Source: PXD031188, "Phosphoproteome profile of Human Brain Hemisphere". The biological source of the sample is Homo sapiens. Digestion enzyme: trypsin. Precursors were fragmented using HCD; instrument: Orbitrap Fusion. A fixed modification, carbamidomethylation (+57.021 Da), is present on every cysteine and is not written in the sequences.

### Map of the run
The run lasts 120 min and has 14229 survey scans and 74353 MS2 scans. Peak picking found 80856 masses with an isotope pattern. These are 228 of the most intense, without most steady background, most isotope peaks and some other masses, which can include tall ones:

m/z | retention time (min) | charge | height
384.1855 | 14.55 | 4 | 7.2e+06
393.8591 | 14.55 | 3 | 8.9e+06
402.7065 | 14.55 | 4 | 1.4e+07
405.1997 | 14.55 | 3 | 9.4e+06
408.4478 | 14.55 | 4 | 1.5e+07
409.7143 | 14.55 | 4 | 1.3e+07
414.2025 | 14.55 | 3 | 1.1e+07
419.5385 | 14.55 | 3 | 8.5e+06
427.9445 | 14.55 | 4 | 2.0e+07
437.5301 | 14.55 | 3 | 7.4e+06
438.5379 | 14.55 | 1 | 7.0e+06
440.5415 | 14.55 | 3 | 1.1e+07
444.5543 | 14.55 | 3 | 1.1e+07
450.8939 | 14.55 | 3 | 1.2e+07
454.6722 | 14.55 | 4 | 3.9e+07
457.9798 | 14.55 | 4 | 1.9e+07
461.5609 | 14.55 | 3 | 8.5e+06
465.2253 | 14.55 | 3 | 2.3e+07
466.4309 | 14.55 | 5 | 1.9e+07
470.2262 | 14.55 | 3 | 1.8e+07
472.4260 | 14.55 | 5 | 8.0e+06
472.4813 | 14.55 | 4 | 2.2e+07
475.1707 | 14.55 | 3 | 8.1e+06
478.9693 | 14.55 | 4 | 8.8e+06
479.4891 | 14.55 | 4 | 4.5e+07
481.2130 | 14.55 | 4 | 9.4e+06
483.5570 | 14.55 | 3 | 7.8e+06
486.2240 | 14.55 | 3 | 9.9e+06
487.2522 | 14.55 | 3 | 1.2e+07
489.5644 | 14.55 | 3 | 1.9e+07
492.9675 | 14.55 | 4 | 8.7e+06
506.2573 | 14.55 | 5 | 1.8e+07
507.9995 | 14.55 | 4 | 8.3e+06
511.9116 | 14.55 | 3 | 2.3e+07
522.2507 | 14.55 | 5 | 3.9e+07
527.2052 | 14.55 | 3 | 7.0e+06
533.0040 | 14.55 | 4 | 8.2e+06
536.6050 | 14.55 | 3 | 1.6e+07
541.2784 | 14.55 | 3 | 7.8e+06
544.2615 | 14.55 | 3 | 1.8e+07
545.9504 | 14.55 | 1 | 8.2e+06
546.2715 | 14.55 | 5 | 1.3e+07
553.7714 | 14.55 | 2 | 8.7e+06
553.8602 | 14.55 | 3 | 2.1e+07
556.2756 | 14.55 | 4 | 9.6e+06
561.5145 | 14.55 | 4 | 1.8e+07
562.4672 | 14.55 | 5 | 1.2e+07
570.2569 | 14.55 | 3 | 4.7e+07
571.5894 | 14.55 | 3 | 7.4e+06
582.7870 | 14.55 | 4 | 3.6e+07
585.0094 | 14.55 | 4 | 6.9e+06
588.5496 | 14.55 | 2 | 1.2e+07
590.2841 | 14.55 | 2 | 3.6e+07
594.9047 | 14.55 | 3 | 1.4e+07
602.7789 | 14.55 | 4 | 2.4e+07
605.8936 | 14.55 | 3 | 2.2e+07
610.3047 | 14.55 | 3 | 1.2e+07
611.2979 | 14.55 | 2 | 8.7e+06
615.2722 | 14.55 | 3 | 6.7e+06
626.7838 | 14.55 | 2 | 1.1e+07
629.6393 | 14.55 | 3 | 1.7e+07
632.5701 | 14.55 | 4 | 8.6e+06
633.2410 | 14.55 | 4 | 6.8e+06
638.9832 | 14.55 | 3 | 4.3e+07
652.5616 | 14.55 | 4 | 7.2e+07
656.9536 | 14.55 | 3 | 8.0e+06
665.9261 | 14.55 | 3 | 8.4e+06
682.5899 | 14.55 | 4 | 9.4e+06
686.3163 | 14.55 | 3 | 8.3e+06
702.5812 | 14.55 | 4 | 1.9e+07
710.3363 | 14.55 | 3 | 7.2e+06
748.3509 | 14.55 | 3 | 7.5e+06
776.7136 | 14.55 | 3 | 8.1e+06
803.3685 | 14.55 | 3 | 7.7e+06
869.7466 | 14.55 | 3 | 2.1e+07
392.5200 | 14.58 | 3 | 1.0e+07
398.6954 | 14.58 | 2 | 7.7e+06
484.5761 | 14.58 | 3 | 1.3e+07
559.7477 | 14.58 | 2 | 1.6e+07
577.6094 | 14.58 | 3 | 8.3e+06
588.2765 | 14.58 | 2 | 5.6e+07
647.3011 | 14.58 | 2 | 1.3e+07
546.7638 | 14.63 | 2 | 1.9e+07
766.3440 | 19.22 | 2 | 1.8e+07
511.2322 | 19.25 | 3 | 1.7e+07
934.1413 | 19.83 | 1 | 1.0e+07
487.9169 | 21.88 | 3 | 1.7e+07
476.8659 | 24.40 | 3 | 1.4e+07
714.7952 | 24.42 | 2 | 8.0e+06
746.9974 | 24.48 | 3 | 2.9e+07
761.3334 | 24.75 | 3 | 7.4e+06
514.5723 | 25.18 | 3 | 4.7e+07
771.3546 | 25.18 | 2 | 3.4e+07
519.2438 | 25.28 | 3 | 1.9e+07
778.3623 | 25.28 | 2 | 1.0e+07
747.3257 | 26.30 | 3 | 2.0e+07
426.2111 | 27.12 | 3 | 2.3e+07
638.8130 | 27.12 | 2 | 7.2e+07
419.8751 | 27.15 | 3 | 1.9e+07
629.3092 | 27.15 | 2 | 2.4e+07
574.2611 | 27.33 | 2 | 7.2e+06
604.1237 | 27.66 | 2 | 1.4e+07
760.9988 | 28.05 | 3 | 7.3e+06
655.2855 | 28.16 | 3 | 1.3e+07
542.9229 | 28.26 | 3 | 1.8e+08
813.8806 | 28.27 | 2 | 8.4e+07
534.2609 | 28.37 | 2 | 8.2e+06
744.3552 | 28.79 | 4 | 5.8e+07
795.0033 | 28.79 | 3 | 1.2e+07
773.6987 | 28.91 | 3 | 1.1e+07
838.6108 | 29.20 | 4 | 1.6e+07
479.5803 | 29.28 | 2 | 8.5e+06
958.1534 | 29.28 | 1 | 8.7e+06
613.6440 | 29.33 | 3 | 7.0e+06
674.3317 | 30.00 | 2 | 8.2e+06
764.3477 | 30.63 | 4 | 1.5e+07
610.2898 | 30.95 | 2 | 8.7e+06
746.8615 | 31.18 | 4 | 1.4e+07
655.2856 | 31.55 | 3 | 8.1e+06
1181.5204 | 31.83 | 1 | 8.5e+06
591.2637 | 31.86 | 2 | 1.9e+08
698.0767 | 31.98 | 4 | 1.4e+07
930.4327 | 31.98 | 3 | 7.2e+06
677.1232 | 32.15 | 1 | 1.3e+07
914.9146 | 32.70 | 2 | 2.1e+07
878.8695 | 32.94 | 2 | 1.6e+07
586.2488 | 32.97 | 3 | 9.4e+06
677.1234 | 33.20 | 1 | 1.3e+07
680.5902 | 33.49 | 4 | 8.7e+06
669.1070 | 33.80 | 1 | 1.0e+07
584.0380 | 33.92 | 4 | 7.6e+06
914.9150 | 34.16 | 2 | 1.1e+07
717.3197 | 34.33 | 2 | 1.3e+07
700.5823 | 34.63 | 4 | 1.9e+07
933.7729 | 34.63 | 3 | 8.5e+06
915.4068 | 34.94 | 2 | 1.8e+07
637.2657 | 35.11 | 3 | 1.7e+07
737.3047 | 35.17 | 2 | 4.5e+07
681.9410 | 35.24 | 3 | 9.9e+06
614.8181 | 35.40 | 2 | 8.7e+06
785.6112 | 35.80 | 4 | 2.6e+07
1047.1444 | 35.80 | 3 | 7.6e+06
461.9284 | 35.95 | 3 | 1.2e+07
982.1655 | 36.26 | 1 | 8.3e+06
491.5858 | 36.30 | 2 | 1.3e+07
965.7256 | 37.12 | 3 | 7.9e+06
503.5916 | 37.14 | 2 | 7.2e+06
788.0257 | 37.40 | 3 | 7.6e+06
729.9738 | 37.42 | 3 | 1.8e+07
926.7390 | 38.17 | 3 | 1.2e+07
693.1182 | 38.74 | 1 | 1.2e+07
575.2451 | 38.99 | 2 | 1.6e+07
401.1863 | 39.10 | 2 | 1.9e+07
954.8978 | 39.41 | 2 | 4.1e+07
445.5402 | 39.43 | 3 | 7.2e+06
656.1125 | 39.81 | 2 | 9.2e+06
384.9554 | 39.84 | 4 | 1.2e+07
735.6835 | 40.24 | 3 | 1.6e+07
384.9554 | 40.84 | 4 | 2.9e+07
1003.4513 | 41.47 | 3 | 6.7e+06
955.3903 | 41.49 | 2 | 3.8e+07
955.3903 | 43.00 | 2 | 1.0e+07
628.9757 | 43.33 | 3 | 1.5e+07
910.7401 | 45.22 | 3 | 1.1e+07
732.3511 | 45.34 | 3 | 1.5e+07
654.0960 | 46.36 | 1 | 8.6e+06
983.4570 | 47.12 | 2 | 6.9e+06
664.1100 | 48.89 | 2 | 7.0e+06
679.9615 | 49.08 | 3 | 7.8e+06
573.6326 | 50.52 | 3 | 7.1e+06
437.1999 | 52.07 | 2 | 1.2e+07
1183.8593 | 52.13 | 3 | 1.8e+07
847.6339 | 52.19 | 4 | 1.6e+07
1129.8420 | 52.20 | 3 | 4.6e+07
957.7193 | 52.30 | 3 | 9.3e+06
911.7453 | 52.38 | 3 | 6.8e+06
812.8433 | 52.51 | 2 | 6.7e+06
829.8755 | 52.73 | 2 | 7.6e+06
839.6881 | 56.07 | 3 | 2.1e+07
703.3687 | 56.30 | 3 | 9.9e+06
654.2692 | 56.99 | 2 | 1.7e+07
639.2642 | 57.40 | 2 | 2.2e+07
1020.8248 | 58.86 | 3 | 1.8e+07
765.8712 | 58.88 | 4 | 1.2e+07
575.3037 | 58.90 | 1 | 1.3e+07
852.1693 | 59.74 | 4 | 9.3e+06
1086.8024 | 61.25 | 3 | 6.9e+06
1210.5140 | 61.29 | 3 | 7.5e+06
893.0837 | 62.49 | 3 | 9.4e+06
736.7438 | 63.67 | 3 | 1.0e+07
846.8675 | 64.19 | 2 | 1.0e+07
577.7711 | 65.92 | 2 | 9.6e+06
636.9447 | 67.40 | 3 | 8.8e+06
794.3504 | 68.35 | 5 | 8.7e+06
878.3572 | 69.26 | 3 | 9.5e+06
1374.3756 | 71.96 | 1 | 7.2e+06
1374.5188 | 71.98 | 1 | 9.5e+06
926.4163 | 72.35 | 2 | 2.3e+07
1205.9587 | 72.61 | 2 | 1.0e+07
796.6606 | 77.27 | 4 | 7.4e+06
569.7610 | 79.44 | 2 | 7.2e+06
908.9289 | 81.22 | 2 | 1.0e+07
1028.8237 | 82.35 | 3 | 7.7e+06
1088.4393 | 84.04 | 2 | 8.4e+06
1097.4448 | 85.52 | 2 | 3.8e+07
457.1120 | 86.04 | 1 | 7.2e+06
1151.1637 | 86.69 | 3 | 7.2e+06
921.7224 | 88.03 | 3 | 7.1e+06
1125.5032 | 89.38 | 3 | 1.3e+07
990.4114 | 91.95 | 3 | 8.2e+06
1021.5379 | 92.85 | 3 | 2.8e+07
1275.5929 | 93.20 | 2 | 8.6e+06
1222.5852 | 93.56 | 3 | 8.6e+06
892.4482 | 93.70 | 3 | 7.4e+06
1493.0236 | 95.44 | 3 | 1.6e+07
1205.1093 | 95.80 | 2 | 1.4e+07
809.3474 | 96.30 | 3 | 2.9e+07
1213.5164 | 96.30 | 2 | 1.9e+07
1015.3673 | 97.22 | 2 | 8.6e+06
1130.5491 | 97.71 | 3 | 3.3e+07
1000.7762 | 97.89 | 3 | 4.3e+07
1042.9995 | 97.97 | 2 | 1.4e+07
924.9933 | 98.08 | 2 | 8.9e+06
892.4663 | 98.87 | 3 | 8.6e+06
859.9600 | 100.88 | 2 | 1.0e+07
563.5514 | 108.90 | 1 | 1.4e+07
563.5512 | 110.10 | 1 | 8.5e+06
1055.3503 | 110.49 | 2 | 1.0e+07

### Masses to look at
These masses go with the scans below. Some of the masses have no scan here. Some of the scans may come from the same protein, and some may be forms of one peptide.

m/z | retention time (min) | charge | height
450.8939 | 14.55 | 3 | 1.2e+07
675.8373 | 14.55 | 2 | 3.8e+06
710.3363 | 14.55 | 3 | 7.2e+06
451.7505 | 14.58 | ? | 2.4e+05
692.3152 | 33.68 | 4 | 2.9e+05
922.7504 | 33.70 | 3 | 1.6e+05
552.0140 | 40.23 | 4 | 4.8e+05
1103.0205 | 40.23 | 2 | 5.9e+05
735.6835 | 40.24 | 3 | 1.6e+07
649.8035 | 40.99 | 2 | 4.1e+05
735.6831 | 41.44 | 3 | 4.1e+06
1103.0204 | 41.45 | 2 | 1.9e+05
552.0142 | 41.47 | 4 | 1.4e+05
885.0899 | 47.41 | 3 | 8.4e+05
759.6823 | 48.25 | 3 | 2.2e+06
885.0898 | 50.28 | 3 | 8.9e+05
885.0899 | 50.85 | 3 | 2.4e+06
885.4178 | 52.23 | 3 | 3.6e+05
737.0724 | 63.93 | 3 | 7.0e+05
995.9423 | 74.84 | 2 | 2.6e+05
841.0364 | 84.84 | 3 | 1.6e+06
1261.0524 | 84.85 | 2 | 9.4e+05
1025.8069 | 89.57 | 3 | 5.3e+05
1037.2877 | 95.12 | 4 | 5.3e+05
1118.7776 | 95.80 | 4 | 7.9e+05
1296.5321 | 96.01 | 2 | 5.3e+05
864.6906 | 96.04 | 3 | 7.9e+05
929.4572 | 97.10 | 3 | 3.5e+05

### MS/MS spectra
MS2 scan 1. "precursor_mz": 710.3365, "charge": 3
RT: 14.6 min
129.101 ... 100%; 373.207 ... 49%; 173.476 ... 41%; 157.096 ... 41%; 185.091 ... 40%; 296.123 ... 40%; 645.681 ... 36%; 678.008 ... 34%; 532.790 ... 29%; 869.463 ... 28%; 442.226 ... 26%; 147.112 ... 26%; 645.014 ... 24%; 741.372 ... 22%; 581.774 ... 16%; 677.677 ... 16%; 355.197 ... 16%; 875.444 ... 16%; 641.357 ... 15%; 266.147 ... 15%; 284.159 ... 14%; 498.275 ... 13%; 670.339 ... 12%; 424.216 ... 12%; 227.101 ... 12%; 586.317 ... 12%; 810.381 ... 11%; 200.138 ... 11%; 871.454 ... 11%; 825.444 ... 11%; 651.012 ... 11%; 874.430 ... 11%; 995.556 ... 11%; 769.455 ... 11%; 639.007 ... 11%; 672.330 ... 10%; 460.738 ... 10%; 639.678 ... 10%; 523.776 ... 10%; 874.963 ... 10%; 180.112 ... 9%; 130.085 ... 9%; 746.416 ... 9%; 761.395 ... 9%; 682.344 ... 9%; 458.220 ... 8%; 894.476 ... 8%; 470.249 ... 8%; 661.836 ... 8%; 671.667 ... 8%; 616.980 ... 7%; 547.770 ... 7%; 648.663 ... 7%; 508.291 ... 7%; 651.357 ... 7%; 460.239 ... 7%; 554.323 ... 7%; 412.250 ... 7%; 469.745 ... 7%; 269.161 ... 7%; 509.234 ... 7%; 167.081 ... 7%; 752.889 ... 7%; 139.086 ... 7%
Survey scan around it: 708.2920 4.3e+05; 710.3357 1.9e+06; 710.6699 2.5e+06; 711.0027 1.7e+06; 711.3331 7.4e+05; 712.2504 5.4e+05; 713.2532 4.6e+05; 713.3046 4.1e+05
Hits: {"SPVKSRTAVDGFQSES(+79.97)PEK": "45%", "SPVKSRTAVDGFQS(+79.97)ESPEK": "30%", "SPVKSRT(+79.97)AVDGFQSESPEK": "10%", "SPVKS(+79.97)RTAVDGFQSESPEK": "5%"}
From: Chromodomain Y-like protein (CDYL, Q9Y232)
Annotated peaks for the first candidate:
y1-H2O	129.10
y3	373.21
a2	157.10
b2	185.09
parent-H3PO4+++ iso1	678.01
y4-H3PO4	442.23
y1	147.11
parent-H3PO4+++	677.68
y3-H2O	355.20
b3-H2O	266.15
b3	284.16
y15-H3PO4++	810.38
y16-H3PO4++	874.43
y1-NH3	130.09
b4	412.25
b2-H2O	167.08

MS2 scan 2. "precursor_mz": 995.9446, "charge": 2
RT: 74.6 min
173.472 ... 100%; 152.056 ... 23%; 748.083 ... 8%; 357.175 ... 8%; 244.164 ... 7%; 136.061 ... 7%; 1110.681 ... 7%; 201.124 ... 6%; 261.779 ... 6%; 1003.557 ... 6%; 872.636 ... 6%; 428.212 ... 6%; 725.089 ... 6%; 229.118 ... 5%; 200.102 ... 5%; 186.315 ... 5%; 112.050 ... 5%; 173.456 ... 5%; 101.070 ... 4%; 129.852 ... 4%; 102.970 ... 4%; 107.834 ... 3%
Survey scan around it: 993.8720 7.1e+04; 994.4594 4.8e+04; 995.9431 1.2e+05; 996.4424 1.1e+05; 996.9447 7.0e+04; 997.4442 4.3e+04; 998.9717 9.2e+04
Hits: {"VEQALS(+79.97)EVASSLQSS(+79.97)APK": "10%", "VEQALS(+79.97)EVASSLQS(+79.97)SAPK": "5%", "VEQALSEVASSLQS(+79.97)S(+79.97)APK": "5%", "VEQALSEVAS(+79.97)SLQSS(+79.97)APK": "5%", "anything else": "75%"}
From: Tetratricopeptide repeat protein 7B (TTC7B, Q86TV6), if the peptide is right
Annotated peaks for the first candidate:
b3	357.18
y2	244.16
a2	201.12
b4	428.21
b2	229.12
imm(Q)	101.07

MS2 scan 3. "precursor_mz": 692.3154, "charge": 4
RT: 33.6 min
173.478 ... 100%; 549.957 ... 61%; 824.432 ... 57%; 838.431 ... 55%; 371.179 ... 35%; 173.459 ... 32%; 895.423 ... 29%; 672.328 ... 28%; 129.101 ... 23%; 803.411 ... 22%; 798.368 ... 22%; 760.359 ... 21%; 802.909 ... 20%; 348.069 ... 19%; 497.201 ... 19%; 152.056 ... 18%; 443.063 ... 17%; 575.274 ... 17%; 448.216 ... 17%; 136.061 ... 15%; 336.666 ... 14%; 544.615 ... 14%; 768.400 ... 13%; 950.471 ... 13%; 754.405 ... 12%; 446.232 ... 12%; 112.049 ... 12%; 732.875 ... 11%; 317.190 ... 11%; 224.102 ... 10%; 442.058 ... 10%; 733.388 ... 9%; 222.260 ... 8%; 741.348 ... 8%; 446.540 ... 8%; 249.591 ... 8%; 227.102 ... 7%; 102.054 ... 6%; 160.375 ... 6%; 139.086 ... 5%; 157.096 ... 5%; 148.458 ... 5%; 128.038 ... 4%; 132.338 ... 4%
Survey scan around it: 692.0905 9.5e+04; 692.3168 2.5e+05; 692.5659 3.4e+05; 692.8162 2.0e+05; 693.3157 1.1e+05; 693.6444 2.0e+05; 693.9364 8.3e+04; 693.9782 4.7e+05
Hits: {"KGGALREERPGAAGGGAS(+79.97)APGS(+79.97)PEEAAR": "90%"}
From: Protocadherin-8 (PCDH8, O95206)
Annotated peaks:
b19-H3PO4++	838.43
y7-H3PO4++	371.18
y9-H3PO4	895.42
y6	672.33
b18-H3PO4++ iso1	803.41
y8-H3PO4	798.37
b18-H3PO4++	802.91
y9++	497.20
y5	575.27
y9-H3PO4++	448.22
y6++	336.67
b17++	768.40
y4	446.23
b16++	732.88
y3	317.19
y7-H3PO4	741.35
int(PE)	227.10
imm(E)	102.05

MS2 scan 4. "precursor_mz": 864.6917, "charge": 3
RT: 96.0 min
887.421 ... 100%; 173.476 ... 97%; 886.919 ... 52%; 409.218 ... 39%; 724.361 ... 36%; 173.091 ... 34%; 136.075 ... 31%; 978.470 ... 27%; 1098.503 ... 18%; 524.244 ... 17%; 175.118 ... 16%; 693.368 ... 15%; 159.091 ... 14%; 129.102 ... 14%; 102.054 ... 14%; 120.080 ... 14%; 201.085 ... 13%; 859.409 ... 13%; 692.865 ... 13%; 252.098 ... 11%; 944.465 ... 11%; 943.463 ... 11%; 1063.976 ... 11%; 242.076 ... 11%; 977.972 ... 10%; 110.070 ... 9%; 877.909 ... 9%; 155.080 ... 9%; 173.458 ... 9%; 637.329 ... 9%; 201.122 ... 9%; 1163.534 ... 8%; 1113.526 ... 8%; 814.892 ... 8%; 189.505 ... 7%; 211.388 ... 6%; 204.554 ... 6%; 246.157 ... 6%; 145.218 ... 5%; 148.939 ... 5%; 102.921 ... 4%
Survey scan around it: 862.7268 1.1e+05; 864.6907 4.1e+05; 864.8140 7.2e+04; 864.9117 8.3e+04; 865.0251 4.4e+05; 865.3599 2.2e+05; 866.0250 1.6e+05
Hits: {"AES(+79.97)GDS(+79.97)LGSEDRDLLYSIDAYR": "98%"}
From: Anillin (ANLN, Q9NQW6)
Annotated peaks:
y7	887.42
y15++	886.92
y3	409.22
y6	724.36
a2	173.09
imm(Y)	136.08
y4	524.24
y1	175.12
y11++ iso1	693.37
imm(E)	102.05
b2	201.09
y11++	692.87
y16++	943.46
y17-H3PO4++	977.97
y15-H2O++	877.91
y5	637.33
int(SI)	201.12
y13++	814.89

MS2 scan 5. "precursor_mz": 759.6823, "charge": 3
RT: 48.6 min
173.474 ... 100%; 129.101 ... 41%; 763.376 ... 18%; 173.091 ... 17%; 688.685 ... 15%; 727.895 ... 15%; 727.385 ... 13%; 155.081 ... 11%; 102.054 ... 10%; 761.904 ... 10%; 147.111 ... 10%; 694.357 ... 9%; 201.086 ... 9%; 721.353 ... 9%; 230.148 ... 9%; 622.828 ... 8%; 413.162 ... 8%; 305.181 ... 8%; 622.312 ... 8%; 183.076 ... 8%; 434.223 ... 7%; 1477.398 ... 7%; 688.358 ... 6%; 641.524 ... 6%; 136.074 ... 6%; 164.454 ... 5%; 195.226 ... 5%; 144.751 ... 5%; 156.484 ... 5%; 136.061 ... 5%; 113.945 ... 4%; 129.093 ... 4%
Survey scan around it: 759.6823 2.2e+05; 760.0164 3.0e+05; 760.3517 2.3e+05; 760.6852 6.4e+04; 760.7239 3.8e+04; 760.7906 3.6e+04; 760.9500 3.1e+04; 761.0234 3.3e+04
Hits: {"EAETKS(+79.97)PLVS(+79.97)PSKSLEEGTK": "55%", "EAETKS(+79.97)PLVSPS(+79.97)KSLEEGTK": "15%", "EAET(+79.97)KSPLVS(+79.97)PSKSLEEGTK": "10%", "anything else": "20%"}
From: Beta-adducin (ADD2, P35612), if the peptide is right
Annotated peaks for the first candidate:
y1-H2O	129.10
y7	763.38
a2	173.09
a1	102.05
y1	147.11
b2	201.09
y2-H2O	230.15
b4-H2O	413.16
y3	305.18
b2-H2O	183.08
y4	434.22

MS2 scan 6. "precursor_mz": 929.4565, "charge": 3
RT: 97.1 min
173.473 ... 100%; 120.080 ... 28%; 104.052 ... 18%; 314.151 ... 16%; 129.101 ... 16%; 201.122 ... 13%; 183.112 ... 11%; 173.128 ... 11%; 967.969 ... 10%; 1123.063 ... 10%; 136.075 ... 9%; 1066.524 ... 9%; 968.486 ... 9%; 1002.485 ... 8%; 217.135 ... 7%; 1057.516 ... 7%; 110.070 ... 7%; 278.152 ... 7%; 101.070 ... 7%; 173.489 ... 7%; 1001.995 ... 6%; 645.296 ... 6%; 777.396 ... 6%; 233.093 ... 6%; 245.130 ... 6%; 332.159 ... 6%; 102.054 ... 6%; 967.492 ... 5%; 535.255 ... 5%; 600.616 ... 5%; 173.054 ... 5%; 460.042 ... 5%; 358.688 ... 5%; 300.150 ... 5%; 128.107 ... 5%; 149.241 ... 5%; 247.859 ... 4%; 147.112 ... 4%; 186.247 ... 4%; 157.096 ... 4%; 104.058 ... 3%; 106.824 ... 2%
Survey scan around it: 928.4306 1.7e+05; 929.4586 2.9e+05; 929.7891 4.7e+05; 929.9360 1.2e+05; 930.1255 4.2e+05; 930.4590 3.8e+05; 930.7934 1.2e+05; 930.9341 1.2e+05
Hits: {"VTMILQS(+79.97)PSFREELEGLIQEQMK": "85%", "anything else": "15%"}
From: Beta-adducin (ADD2, P35612)
Annotated peaks:
imm(F)	120.08
imm(M)	104.05
b3-H2O	314.15
y1-H2O	129.10
b2	201.12
b2-H2O	183.11
a2	173.13
y9-H2O	1057.52
y2	278.15
imm(Q)	101.07
y17-H3PO4++	1002.00
y5-H2O	645.30
b3	332.16
imm(E)	102.05
y16++	967.49
y4	535.26
y1	147.11

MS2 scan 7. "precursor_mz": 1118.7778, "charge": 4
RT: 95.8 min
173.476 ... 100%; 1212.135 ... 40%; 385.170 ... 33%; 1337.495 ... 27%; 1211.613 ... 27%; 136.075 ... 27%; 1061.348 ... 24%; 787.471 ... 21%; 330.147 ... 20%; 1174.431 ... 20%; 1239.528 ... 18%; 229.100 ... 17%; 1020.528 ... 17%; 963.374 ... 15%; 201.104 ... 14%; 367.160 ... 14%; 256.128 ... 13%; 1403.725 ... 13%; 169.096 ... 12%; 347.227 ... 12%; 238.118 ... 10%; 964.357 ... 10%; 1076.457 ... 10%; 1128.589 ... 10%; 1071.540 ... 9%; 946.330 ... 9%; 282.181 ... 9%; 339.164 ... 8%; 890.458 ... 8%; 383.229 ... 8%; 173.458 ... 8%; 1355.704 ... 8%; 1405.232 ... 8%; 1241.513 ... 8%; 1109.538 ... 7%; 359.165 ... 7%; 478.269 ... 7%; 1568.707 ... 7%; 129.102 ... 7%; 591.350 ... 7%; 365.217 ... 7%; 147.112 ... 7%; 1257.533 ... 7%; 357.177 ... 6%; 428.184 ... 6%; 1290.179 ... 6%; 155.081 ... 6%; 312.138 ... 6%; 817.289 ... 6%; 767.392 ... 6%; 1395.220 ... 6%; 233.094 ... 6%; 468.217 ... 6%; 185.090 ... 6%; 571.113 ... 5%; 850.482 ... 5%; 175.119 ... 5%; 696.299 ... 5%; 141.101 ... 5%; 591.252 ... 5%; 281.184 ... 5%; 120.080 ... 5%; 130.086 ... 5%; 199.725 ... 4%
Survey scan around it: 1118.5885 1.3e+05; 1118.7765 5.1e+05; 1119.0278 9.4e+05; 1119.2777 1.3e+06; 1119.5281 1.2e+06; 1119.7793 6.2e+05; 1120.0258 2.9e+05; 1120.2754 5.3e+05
Hits: {"RSDS(+79.97)YQEDIYPMTPGTEPALTPDEWLGGINRDPVLMSLK": "85%", "RS(+79.97)DSYQEDIYPMTPGTEPALTPDEWLGGINRDPVLMSLK": "5%"}
From: Coronin-2B (CORO2B, Q9UQ03)
Annotated peaks for the first candidate:
int(PGTE)	385.17
b10	1337.50
imm(Y)	136.08
b8	1061.35
y7	787.47
int(PMT)	330.15
b9	1174.43
b10-H3PO4	1239.53
y18++	1020.53
b8-H3PO4	963.37
int(TPG)	256.13
y26++	1403.73
y3	347.23
int(TPG-H2O)	238.12
b9-H3PO4	1076.46
b7	946.33
int(PAL)	282.18
int(PALT)	383.23
b3	359.17
y4	478.27
y1-H2O	129.10
y5	591.35
y1	147.11
int(TPGT)	357.18
b4-H3PO4	428.18
int(PMT-H2O)	312.14
b6	817.29
y26-NH3++	1395.22
b5-H3PO4	591.25
y1-NH3	130.09

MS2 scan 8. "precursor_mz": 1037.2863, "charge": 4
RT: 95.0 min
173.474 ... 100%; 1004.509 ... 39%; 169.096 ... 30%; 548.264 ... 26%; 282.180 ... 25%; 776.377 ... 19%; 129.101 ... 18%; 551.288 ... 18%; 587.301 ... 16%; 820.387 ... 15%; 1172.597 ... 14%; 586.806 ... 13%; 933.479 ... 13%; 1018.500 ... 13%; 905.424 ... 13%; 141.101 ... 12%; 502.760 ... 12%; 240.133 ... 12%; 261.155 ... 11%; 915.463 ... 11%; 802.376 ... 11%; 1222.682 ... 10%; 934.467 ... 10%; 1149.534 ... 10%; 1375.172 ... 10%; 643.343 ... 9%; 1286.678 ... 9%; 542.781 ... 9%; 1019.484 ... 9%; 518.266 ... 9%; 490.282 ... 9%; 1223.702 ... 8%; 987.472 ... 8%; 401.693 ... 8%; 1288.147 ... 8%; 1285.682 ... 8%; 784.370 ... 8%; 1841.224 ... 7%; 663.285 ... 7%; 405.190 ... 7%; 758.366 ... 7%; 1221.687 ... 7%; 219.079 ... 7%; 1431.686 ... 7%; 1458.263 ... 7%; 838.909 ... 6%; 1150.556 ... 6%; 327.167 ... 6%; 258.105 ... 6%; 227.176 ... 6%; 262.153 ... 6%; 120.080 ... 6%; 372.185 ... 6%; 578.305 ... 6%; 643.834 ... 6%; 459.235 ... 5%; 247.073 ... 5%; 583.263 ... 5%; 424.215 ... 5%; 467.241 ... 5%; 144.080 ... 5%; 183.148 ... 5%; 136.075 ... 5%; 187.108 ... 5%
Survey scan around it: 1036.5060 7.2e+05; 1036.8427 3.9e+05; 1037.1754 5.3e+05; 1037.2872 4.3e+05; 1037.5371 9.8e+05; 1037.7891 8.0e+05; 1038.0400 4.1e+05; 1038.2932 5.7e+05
Hits: {"AVD(-18.01)HINSTIAPALISSGLSVVEQEKLDNLMLELDGTENK": "35%", "anything else": "65%"}
From: Gamma-enolase (ENO2, P09104), if the peptide is right
Annotated peaks:
b10	1004.51
int(AP)	169.10
y5	548.26
int(IAP)	282.18
y7	776.38
y1-H2O	129.10
b11++	551.29
b8	820.39
b12	1172.60
b12++	586.81
b9	933.48
y9	1018.50
y8	905.42
int(AP-CO)	141.10
b10++	502.76
a3	240.13
y2	261.16
b9-H2O	915.46
b8-H2O	802.38
y10	1149.53
b13++	643.34
b13 iso1	1286.68
b11-NH3++	542.78
b5	518.27
b10-NH3	987.47
b8-H2O++	401.69
b13	1285.68
y6	663.29
b4	405.19
y7-H2O	758.37
y20-NH3++	1150.56
int(EQ)	258.11
int(LI)	227.18
y3-H2O	372.19
y15+++	578.31
b9++	467.24
int(SV)	187.11

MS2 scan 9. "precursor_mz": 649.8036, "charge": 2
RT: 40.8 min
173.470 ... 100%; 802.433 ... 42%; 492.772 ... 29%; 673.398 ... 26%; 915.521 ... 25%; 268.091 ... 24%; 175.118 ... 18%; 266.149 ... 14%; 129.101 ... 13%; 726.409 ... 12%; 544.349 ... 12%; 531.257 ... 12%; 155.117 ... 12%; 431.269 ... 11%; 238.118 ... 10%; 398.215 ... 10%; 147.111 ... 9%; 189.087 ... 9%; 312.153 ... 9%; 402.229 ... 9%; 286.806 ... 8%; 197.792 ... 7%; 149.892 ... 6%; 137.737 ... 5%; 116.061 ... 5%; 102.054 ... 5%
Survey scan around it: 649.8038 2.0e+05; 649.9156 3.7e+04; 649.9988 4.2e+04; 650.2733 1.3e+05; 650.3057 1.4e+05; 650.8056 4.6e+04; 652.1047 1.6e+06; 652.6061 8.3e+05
Hits: {"DTS(+79.97)LEELQKR": "80%", "DT(+79.97)SLEELQKR": "15%"}
From: Stathmin-3 (STMN3, Q9NZ72)
Annotated peaks for the first candidate:
y6	802.43
y8-H3PO4++	492.77
y5	673.40
y7	915.52
y1	175.12
y4	544.35
y3	431.27
a2	189.09
imm(E)	102.05

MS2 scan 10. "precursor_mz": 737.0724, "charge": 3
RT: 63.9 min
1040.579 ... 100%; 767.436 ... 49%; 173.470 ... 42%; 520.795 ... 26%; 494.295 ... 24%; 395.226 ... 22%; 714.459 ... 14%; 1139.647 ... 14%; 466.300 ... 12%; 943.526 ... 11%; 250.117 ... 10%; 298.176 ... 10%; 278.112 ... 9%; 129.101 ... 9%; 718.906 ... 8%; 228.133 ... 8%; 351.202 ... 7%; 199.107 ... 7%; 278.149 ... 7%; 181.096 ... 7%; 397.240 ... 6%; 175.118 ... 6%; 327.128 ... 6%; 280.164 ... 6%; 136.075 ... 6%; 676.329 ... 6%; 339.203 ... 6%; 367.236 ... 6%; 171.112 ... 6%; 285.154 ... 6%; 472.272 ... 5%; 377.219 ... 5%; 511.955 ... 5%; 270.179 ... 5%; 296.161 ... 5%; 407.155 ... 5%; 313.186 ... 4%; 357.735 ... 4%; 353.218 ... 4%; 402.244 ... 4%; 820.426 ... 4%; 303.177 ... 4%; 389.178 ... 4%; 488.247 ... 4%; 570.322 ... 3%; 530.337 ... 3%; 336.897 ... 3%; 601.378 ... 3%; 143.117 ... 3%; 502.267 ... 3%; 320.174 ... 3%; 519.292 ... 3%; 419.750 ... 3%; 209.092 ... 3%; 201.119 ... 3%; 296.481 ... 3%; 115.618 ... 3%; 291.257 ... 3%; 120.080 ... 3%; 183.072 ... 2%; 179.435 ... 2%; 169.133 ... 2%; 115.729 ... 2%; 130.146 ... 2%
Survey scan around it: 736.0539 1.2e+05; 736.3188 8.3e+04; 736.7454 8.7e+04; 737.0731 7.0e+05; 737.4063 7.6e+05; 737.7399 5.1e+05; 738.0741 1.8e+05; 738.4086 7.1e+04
Hits: {"VGINYQPPTVVPGGDLAKVQR via the M+1 peak": "90%"}
From: Tubulin alpha-1B chain (TUBA1B, P68363) (or a close relative)
Annotated peaks:
y10	1040.58
y15++	767.44
y10++	520.80
int(PPTVV)	494.30
int(PPTV)	395.23
y6	714.46
y11	1139.65
y9	943.53
int(NY-CO)	250.12
int(PTV)	298.18
int(NY)	278.11
a2	129.10
y14++	718.91
int(IN)	228.13
int(PT)	199.11
int(PPT-H2O)	278.15
int(PT-H2O)	181.10
int(PTVV)	397.24
y1	175.12
int(PGGD)	327.13
int(PTV-H2O)	280.16
imm(Y)	136.08
int(GI)	171.11
int(GIN)	285.15
y9++	472.27
b3	270.18
int(PPT)	296.16
y6++	357.74
int(VVPG)	353.22
y3	402.24
y2	303.18
int(YQP)	389.18
y11++	570.32
y4	530.34
y5	601.38
int(GI-CO)	143.12

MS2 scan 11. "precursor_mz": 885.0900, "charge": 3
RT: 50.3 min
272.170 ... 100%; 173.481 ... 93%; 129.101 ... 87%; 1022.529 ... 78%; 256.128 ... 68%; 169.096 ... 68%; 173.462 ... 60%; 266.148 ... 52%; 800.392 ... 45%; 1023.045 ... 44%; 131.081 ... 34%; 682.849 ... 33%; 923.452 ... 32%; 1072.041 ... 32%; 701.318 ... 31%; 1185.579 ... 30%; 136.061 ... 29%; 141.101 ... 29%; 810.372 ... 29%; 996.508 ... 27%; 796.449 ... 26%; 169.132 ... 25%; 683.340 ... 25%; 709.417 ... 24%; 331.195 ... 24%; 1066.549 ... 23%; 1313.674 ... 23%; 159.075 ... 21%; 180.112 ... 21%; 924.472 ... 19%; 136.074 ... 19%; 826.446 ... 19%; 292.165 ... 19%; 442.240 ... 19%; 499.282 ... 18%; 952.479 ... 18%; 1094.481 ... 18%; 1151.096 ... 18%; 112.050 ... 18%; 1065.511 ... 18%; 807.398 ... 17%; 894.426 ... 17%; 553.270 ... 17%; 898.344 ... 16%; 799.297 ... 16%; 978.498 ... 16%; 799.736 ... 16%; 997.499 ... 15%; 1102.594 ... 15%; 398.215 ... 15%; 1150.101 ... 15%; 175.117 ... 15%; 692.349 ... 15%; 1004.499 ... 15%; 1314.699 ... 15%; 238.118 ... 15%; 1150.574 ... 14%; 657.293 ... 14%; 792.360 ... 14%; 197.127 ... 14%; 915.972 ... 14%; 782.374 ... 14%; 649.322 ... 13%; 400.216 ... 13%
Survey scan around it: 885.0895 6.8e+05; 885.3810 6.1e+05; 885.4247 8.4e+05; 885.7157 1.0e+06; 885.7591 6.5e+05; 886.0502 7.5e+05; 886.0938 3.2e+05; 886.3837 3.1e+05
Hits: {"SAPASPVQS(+79.97)PAKEAETKSPLVS(+79.97)PSK": "40%", "SAPAS(+79.97)PVQSPAKEAETKSPLVS(+79.97)PSK": "30%", "SAPASPVQSPAKEAET(+79.97)KSPLVS(+79.97)PSK": "20%", "anything else": "10%"}
From: Beta-adducin (ADD2, P35612)
Annotated peaks for the first candidate:
y1-H2O	129.10
y9	1022.53
b3	256.13
a2	131.08
b14++	701.32
y8-H3PO4	796.45
y7-H3PO4	709.42
y3	331.20
b2	159.08
y5-H3PO4	499.28
y7	807.40
y8	894.43
y9-H2O	1004.50
b3-H2O	238.12
y22-H3PO4++	1150.57
b13-NH3++	657.29
y14-NH3++	782.37
y4-H3PO4	400.22

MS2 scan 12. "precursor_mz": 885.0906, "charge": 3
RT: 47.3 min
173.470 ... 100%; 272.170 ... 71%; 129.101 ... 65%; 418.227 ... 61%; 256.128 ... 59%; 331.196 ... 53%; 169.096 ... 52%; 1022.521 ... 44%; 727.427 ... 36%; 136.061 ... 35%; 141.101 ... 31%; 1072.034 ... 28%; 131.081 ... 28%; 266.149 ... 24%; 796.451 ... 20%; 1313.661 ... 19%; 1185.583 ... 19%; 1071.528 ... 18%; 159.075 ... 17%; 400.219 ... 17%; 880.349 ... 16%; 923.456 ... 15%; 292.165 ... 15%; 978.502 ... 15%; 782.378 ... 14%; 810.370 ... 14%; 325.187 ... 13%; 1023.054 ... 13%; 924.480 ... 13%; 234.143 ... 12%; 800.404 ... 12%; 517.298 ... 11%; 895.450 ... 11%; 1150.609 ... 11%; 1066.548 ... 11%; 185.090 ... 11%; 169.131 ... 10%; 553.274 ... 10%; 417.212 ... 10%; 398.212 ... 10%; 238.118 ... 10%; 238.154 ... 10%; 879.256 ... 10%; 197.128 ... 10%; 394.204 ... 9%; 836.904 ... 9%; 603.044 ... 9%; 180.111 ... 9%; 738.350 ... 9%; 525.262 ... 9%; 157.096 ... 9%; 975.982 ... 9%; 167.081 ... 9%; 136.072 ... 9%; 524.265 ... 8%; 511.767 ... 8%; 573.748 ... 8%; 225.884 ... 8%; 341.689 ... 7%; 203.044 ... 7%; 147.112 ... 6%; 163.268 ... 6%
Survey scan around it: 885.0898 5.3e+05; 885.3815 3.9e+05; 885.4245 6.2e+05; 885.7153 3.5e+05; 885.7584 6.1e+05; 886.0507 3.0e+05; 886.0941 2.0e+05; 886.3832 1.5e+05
Hits: {"SAPASPVQS(+79.97)PAKEAETKS(+79.97)PLVSPSK": "50%", "SAPASPVQSPAKEAET(+79.97)KS(+79.97)PLVSPSK": "25%", "SAPAS(+79.97)PVQSPAKEAETKS(+79.97)PLVSPSK": "10%", "anything else": "15%"}
From: Beta-adducin (ADD2, P35612)
Annotated peaks for the first candidate:
y1-H2O	129.10
y4	418.23
b3	256.13
y3	331.20
y9	1022.52
y7	727.43
a2	131.08
y8-H3PO4	796.45
b2	159.08
y4-H2O	400.22
y14-NH3++	782.38
int(PVQ)	325.19
y2	234.14
y5	517.30
b3-H2O	238.12
y3-H2O++	157.10
y9++	511.77
y1	147.11

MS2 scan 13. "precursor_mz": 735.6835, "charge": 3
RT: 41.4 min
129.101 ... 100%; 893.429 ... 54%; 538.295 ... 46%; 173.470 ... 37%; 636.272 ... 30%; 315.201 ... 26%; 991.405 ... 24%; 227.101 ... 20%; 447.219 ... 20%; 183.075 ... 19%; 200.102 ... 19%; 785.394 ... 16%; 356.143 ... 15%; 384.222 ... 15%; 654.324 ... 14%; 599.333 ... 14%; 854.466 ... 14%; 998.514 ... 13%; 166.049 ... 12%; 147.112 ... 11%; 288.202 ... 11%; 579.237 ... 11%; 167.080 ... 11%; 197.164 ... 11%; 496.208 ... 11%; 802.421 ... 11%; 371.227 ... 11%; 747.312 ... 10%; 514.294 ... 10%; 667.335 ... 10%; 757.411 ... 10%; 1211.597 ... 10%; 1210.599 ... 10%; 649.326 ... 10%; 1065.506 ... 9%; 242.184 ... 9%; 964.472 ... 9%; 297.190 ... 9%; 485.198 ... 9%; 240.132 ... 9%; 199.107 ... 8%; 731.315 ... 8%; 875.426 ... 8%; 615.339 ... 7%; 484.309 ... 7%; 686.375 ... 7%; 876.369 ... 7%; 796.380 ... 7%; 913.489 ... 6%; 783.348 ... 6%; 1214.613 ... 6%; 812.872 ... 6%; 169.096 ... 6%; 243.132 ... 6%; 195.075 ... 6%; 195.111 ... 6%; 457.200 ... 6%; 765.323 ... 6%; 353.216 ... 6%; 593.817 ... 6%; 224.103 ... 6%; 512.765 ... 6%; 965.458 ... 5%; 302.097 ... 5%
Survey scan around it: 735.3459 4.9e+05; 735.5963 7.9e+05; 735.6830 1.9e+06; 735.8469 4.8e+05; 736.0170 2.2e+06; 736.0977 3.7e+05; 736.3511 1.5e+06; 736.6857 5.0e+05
Hits: {"KLELDGEKETAPEEPGS(+79.97)PAK": "99%"}
From: Beta-adducin (ADD2, P35612)
Annotated peaks:
y1-H2O	129.10
y9-H3PO4	893.43
y6-H3PO4	538.30
y6	636.27
y3	315.20
y9	991.41
int(PE)	227.10
y9-H3PO4++	447.22
b7	785.39
int(PEE)	356.14
y4-H3PO4	384.22
b5	599.33
y1	147.11
y9++	496.21
b3	371.23
y7-H2O	747.31
y7-H3PO4	667.34
y11-H3PO4	1065.51
b2	242.18
y10-H3PO4	964.47
y3-H2O	297.19
int(PE-CO)	199.11
b4	484.31
y8-H3PO4	796.38
b8	913.49
b11	1214.61
int(AP)	169.10
int(LE)	243.13
y7	765.32
b3-H2O	353.22
b9-H2O++	512.77
int(DGE)	302.10

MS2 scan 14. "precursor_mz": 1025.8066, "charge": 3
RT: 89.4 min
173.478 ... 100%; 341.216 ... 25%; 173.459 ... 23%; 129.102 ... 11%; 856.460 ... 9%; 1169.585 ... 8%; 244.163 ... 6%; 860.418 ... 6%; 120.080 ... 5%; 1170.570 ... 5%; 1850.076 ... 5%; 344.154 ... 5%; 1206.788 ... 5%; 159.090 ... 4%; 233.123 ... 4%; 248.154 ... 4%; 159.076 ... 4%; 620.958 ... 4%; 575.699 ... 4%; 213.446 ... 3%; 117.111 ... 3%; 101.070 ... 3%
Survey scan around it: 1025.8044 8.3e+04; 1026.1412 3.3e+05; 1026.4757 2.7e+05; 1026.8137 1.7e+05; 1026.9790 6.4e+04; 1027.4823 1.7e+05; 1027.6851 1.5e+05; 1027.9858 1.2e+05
Hits: {"ASGQSFEVILKS(+79.97)PSDLS(+79.97)PESPMLSSPPK": "30%", "ASGQSFEVILKSPS(+79.97)DLS(+79.97)PESPMLSSPPK": "5%", "ASGQS(+79.97)FEVILKSPSDLS(+79.97)PESPMLSSPPK": "5%", "ASGQSFEVILKS(+79.97)PS(+79.97)DLSPESPMLSSPPK": "5%", "anything else": "55%"}
From: Stathmin-3 (STMN3, Q9NZ72), if the peptide is right
Annotated peaks for the first candidate:
y3	341.22
y1-H2O	129.10
y8	856.46
y11	1169.59
y2	244.16
imm(F)	120.08
b4	344.15
b2	159.08
imm(Q)	101.07

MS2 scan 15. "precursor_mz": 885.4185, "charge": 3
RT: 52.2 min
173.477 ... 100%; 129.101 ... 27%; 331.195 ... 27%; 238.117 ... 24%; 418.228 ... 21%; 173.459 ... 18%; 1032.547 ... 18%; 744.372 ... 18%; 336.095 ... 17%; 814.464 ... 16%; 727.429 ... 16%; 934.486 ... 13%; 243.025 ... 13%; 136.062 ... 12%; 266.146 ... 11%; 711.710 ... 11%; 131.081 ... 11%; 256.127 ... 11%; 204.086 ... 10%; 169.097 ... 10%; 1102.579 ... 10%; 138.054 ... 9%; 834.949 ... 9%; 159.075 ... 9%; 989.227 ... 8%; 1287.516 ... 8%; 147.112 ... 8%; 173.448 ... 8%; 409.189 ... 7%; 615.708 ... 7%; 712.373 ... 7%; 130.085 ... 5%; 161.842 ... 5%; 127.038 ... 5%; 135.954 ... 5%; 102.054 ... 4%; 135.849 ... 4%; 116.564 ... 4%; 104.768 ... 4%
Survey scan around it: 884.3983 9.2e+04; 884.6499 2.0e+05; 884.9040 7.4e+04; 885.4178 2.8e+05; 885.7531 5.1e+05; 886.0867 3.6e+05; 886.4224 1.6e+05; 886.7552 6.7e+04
Hits: {"SAPAS(+79.97)PVQS(+79.97)PAKEAETKSPLVSPSK via the M+1 peak": "75%", "anything else": "25%"}
From: Beta-adducin (ADD2, P35612), if the peptide is right
Annotated peaks:
y1-H2O	129.10
y3	331.20
b3-H2O	238.12
y4	418.23
int(PAS(+79.97))	336.10
y8	814.46
y7	727.43
a2	131.08
b3	256.13
y16++	834.95
b2	159.08
y1	147.11
y1-NH3	130.09
imm(E)	102.05

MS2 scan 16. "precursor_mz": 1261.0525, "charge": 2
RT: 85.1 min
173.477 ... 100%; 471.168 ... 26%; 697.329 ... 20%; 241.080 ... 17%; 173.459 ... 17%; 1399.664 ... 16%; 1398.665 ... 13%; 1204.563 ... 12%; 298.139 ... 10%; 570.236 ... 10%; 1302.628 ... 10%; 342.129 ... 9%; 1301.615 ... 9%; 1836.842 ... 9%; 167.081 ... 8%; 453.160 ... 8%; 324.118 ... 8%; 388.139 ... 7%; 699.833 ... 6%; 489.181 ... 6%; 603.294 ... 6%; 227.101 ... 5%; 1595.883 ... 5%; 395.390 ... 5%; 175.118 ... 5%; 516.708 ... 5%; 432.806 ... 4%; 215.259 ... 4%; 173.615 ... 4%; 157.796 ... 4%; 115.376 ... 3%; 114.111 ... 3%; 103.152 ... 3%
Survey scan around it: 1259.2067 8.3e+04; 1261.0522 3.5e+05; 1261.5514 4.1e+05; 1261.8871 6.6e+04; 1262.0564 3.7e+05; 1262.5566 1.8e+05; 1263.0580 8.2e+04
Hits: {"(+42.01)-SEETVPEAAS(+79.97)PPPPQGQPYFDR": "90%"}
From: Beta-adducin (ADD2, P35612)
Annotated peaks:
b4-H2O	471.17
y5	697.33
b2-H2O	241.08
y12 iso1	1399.66
y12	1398.67
y10	1204.56
int(PEA)	298.14
b5-H2O	570.24
y11 iso1	1302.63
y11	1301.62
b3	388.14
y12++	699.83
b4	489.18
y1	175.12

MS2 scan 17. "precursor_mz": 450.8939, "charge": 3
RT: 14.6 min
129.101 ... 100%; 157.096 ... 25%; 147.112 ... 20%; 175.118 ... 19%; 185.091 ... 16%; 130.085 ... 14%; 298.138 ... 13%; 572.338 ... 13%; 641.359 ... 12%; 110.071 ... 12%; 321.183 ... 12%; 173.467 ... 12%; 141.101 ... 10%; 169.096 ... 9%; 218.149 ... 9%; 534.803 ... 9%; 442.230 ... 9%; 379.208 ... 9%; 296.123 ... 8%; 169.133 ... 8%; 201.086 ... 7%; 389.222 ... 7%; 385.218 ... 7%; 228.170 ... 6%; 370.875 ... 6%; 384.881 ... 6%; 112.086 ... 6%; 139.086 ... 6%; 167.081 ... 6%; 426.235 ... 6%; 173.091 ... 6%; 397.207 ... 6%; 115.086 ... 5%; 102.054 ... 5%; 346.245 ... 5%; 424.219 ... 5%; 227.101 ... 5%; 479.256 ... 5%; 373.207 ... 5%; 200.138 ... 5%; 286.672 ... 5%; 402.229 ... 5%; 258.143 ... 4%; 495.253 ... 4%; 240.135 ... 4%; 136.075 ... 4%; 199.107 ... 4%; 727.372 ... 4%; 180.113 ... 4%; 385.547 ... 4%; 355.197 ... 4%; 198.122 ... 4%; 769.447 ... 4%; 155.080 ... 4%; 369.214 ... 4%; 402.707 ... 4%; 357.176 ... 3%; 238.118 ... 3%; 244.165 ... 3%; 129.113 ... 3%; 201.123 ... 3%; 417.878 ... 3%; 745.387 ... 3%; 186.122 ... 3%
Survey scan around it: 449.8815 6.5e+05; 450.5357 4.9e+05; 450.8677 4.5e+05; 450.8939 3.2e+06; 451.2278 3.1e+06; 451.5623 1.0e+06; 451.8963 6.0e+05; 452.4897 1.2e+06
Hits: {"SPAEVKS(+79.97)PEKAK": "99%"}
From: Neurofilament heavy polypeptide (NEFH, P12036)
Annotated peaks:
y1-H2O	129.10
a2	157.10
y1	147.11
b2	185.09
y1-NH3	130.09
int(PAE)	298.14
y5	572.34
y6-H3PO4	641.36
y6-H3PO4++	321.18
y2	218.15
y10-H3PO4++	534.80
b2-H2O	167.08
int(PEKA)	426.24
int(PAEV)	397.21
imm(E)	102.05
y3	346.25
y2-H2O	200.14
y5++	286.67
int(PEK)	355.20
y7-H3PO4	769.45
b3-H2O	238.12
y2-NH3	201.12

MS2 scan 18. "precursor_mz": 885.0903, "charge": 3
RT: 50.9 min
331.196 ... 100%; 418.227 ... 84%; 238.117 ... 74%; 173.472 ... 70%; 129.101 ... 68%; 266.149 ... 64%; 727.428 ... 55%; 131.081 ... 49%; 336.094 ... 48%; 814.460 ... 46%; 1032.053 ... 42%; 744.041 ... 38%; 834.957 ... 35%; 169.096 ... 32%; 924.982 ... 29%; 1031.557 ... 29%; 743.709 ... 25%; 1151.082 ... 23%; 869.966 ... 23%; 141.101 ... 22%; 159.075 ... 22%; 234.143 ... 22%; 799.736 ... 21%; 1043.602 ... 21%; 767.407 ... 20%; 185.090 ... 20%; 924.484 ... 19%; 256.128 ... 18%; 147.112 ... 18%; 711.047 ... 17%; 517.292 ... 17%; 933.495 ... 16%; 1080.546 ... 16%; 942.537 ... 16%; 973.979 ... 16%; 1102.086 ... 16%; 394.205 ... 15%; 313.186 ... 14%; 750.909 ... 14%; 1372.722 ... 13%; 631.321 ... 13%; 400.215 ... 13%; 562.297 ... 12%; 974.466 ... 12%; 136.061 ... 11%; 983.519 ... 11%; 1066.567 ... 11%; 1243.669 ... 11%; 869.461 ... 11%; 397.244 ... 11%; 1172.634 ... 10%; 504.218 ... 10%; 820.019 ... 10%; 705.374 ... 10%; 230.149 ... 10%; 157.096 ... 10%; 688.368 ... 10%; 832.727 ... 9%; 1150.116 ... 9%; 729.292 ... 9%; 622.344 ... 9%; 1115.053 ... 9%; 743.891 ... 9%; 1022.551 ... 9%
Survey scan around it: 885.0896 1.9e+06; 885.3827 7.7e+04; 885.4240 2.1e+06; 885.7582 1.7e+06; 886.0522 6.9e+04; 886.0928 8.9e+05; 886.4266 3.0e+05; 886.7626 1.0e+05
Hits: {"SAPAS(+79.97)PVQS(+79.97)PAKEAETKSPLVSPSK": "99%"}
From: Beta-adducin (ADD2, P35612)
Annotated peaks:
y3	331.20
y4	418.23
b3-H2O	238.12
y1-H2O	129.10
y7	727.43
a2	131.08
int(PAS(+79.97))	336.09
y8	814.46
y20-H3PO4++ iso1	1032.05
y16++	834.96
int(AP)	169.10
y20-H3PO4++	1031.56
int(AP-CO)	141.10
b2	159.08
y2	234.14
y10	1043.60
int(SP)	185.09
b3	256.13
y1	147.11
y5	517.29
y18-H3PO4++	933.50
y20++	1080.55
y18-NH3++	973.98
y3-H2O	313.19
y14++	750.91
y13	1372.72
y4-H2O	400.22
y12	1243.67
y17-H3PO4++	869.46
int(SPLV)	397.24
y11	1172.63
int(TK)	230.15
y3-H2O++	157.10
y12++	622.34
y21-H3PO4++	1115.05

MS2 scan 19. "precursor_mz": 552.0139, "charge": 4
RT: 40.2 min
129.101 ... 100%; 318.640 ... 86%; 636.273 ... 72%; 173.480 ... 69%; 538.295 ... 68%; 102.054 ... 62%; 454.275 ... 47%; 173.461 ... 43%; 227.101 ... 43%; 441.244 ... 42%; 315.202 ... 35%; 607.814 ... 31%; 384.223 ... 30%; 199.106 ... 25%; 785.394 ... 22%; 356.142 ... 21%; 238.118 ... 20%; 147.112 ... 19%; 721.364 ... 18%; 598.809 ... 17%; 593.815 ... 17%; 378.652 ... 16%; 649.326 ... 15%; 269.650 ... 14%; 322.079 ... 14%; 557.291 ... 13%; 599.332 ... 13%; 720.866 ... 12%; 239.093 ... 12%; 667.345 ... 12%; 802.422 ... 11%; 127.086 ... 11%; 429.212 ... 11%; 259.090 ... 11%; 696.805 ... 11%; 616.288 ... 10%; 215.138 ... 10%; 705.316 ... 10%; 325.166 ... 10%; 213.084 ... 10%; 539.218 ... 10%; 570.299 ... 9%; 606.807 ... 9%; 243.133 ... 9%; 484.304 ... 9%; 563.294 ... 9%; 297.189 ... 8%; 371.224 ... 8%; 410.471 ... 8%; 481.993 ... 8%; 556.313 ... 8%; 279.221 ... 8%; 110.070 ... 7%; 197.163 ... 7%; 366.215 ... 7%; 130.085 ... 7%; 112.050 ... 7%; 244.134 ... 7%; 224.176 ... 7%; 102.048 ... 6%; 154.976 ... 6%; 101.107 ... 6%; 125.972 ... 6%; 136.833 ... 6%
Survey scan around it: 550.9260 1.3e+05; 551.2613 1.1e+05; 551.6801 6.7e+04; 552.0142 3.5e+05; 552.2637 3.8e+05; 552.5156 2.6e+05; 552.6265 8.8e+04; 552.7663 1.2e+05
The same neutral mass as scan 13, at another charge. The peaks in common include scan 13's b3, b4, b5, b7, y1, y3 and y6.
Hits: {"KLELDGEKETAPEEPGS(+79.97)PAK": "99%"}
From: Beta-adducin (ADD2, P35612)
Annotated peaks:
y1-H2O	129.10
y6++	318.64
y6	636.27
y6-H3PO4	538.30
imm(E)	102.05
int(PE)	227.10
y5-H3PO4	441.24
y3	315.20
b11++	607.81
y4-H3PO4	384.22
int(PE-CO)	199.11
b7	785.39
int(PEE)	356.14
y1	147.11
b13++ iso1	721.36
b11-H2O++	598.81
y6-H3PO4++	269.65
int(PGS(+79.97))	322.08
b5	599.33
b13++	720.87
y7-H3PO4	667.35
int(EE)	259.09
int(LE-CO)	215.14
y5	539.22
int(LE)	243.13
b4	484.30
b10-H2O++	563.29
y3-H2O	297.19
b3	371.22
y1-NH3	130.09
b2-H2O	224.18
a1	101.11

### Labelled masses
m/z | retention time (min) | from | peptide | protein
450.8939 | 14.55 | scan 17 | SPAEVKS(+79.97)PEKAK | NEFH
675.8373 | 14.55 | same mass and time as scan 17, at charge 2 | SPAEVKS(+79.97)PEKAK | NEFH
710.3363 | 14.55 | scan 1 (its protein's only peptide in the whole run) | SPVKSRTAVDGFQSES(+79.97)PEK (site uncertain) | CDYL (rests on one peptide)
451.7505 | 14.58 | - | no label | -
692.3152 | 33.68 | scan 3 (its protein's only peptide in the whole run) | KGGALREERPGAAGGGAS(+79.97)APGS(+79.97)PEEAAR | PCDH8 (rests on one peptide)
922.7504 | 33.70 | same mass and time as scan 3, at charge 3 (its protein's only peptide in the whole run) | KGGALREERPGAAGGGAS(+79.97)APGS(+79.97)PEEAAR | PCDH8 (rests on one peptide)
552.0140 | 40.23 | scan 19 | KLELDGEKETAPEEPGS(+79.97)PAK | ADD2
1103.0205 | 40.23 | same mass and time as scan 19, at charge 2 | KLELDGEKETAPEEPGS(+79.97)PAK | ADD2
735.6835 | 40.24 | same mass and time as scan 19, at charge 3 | KLELDGEKETAPEEPGS(+79.97)PAK | ADD2
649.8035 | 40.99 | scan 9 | DTS(+79.97)LEELQKR (site uncertain) | STMN3
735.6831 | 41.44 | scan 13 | KLELDGEKETAPEEPGS(+79.97)PAK | ADD2
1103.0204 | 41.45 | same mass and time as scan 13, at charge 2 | KLELDGEKETAPEEPGS(+79.97)PAK | ADD2
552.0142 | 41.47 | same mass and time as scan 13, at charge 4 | KLELDGEKETAPEEPGS(+79.97)PAK | ADD2
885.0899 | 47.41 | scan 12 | SAPASPVQS(+79.97)PAKEAETKS(+79.97)PLVSPSK (site uncertain) | ADD2
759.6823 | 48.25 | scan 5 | EAETKS(+79.97)PLVS(+79.97)PSKSLEEGTK (uncertain) | ADD2, if the peptide is right
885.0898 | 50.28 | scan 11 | SAPASPVQS(+79.97)PAKEAETKSPLVS(+79.97)PSK (site uncertain) | ADD2
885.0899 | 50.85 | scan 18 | SAPAS(+79.97)PVQS(+79.97)PAKEAETKSPLVSPSK | ADD2
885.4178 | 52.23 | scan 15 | SAPAS(+79.97)PVQS(+79.97)PAKEAETKSPLVSPSK via the M+1 peak (uncertain) | ADD2, if the peptide is right
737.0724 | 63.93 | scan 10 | VGINYQPPTVVPGGDLAKVQR via the M+1 peak | TUBA1B (or a close relative)
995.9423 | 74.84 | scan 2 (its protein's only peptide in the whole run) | VEQALS(+79.97)EVASSLQSS(+79.97)APK (only a guess) | TTC7B, if the peptide is right (rests on one peptide)
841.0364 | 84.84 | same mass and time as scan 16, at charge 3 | (+42.01)-SEETVPEAAS(+79.97)PPPPQGQPYFDR | ADD2
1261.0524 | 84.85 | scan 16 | (+42.01)-SEETVPEAAS(+79.97)PPPPQGQPYFDR | ADD2
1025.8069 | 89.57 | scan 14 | ASGQSFEVILKS(+79.97)PSDLS(+79.97)PESPMLSSPPK (only a guess) | STMN3, if the peptide is right
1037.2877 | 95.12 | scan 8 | AVD(-18.01)HINSTIAPALISSGLSVVEQEKLDNLMLELDGTENK (only a guess) | ENO2, if the peptide is right
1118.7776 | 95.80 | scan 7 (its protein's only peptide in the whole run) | RSDS(+79.97)YQEDIYPMTPGTEPALTPDEWLGGINRDPVLMSLK (site uncertain) | CORO2B (rests on one peptide)
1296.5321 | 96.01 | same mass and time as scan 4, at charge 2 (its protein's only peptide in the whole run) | AES(+79.97)GDS(+79.97)LGSEDRDLLYSIDAYR | ANLN (rests on one peptide)
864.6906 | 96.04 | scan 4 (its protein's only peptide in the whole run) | AES(+79.97)GDS(+79.97)LGSEDRDLLYSIDAYR | ANLN (rests on one peptide)
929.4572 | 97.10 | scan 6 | VTMILQS(+79.97)PSFREELEGLIQEQMK | ADD2

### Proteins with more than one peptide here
- Scans 6, 11, 12, 13, 16, 18 and 19: 4 peptides of Beta-adducin (ADD2, P35612). These scans cover residues 2-23, 54-76 and 576-620 of its 726 residues. Scans 5 and 15 may belong here too.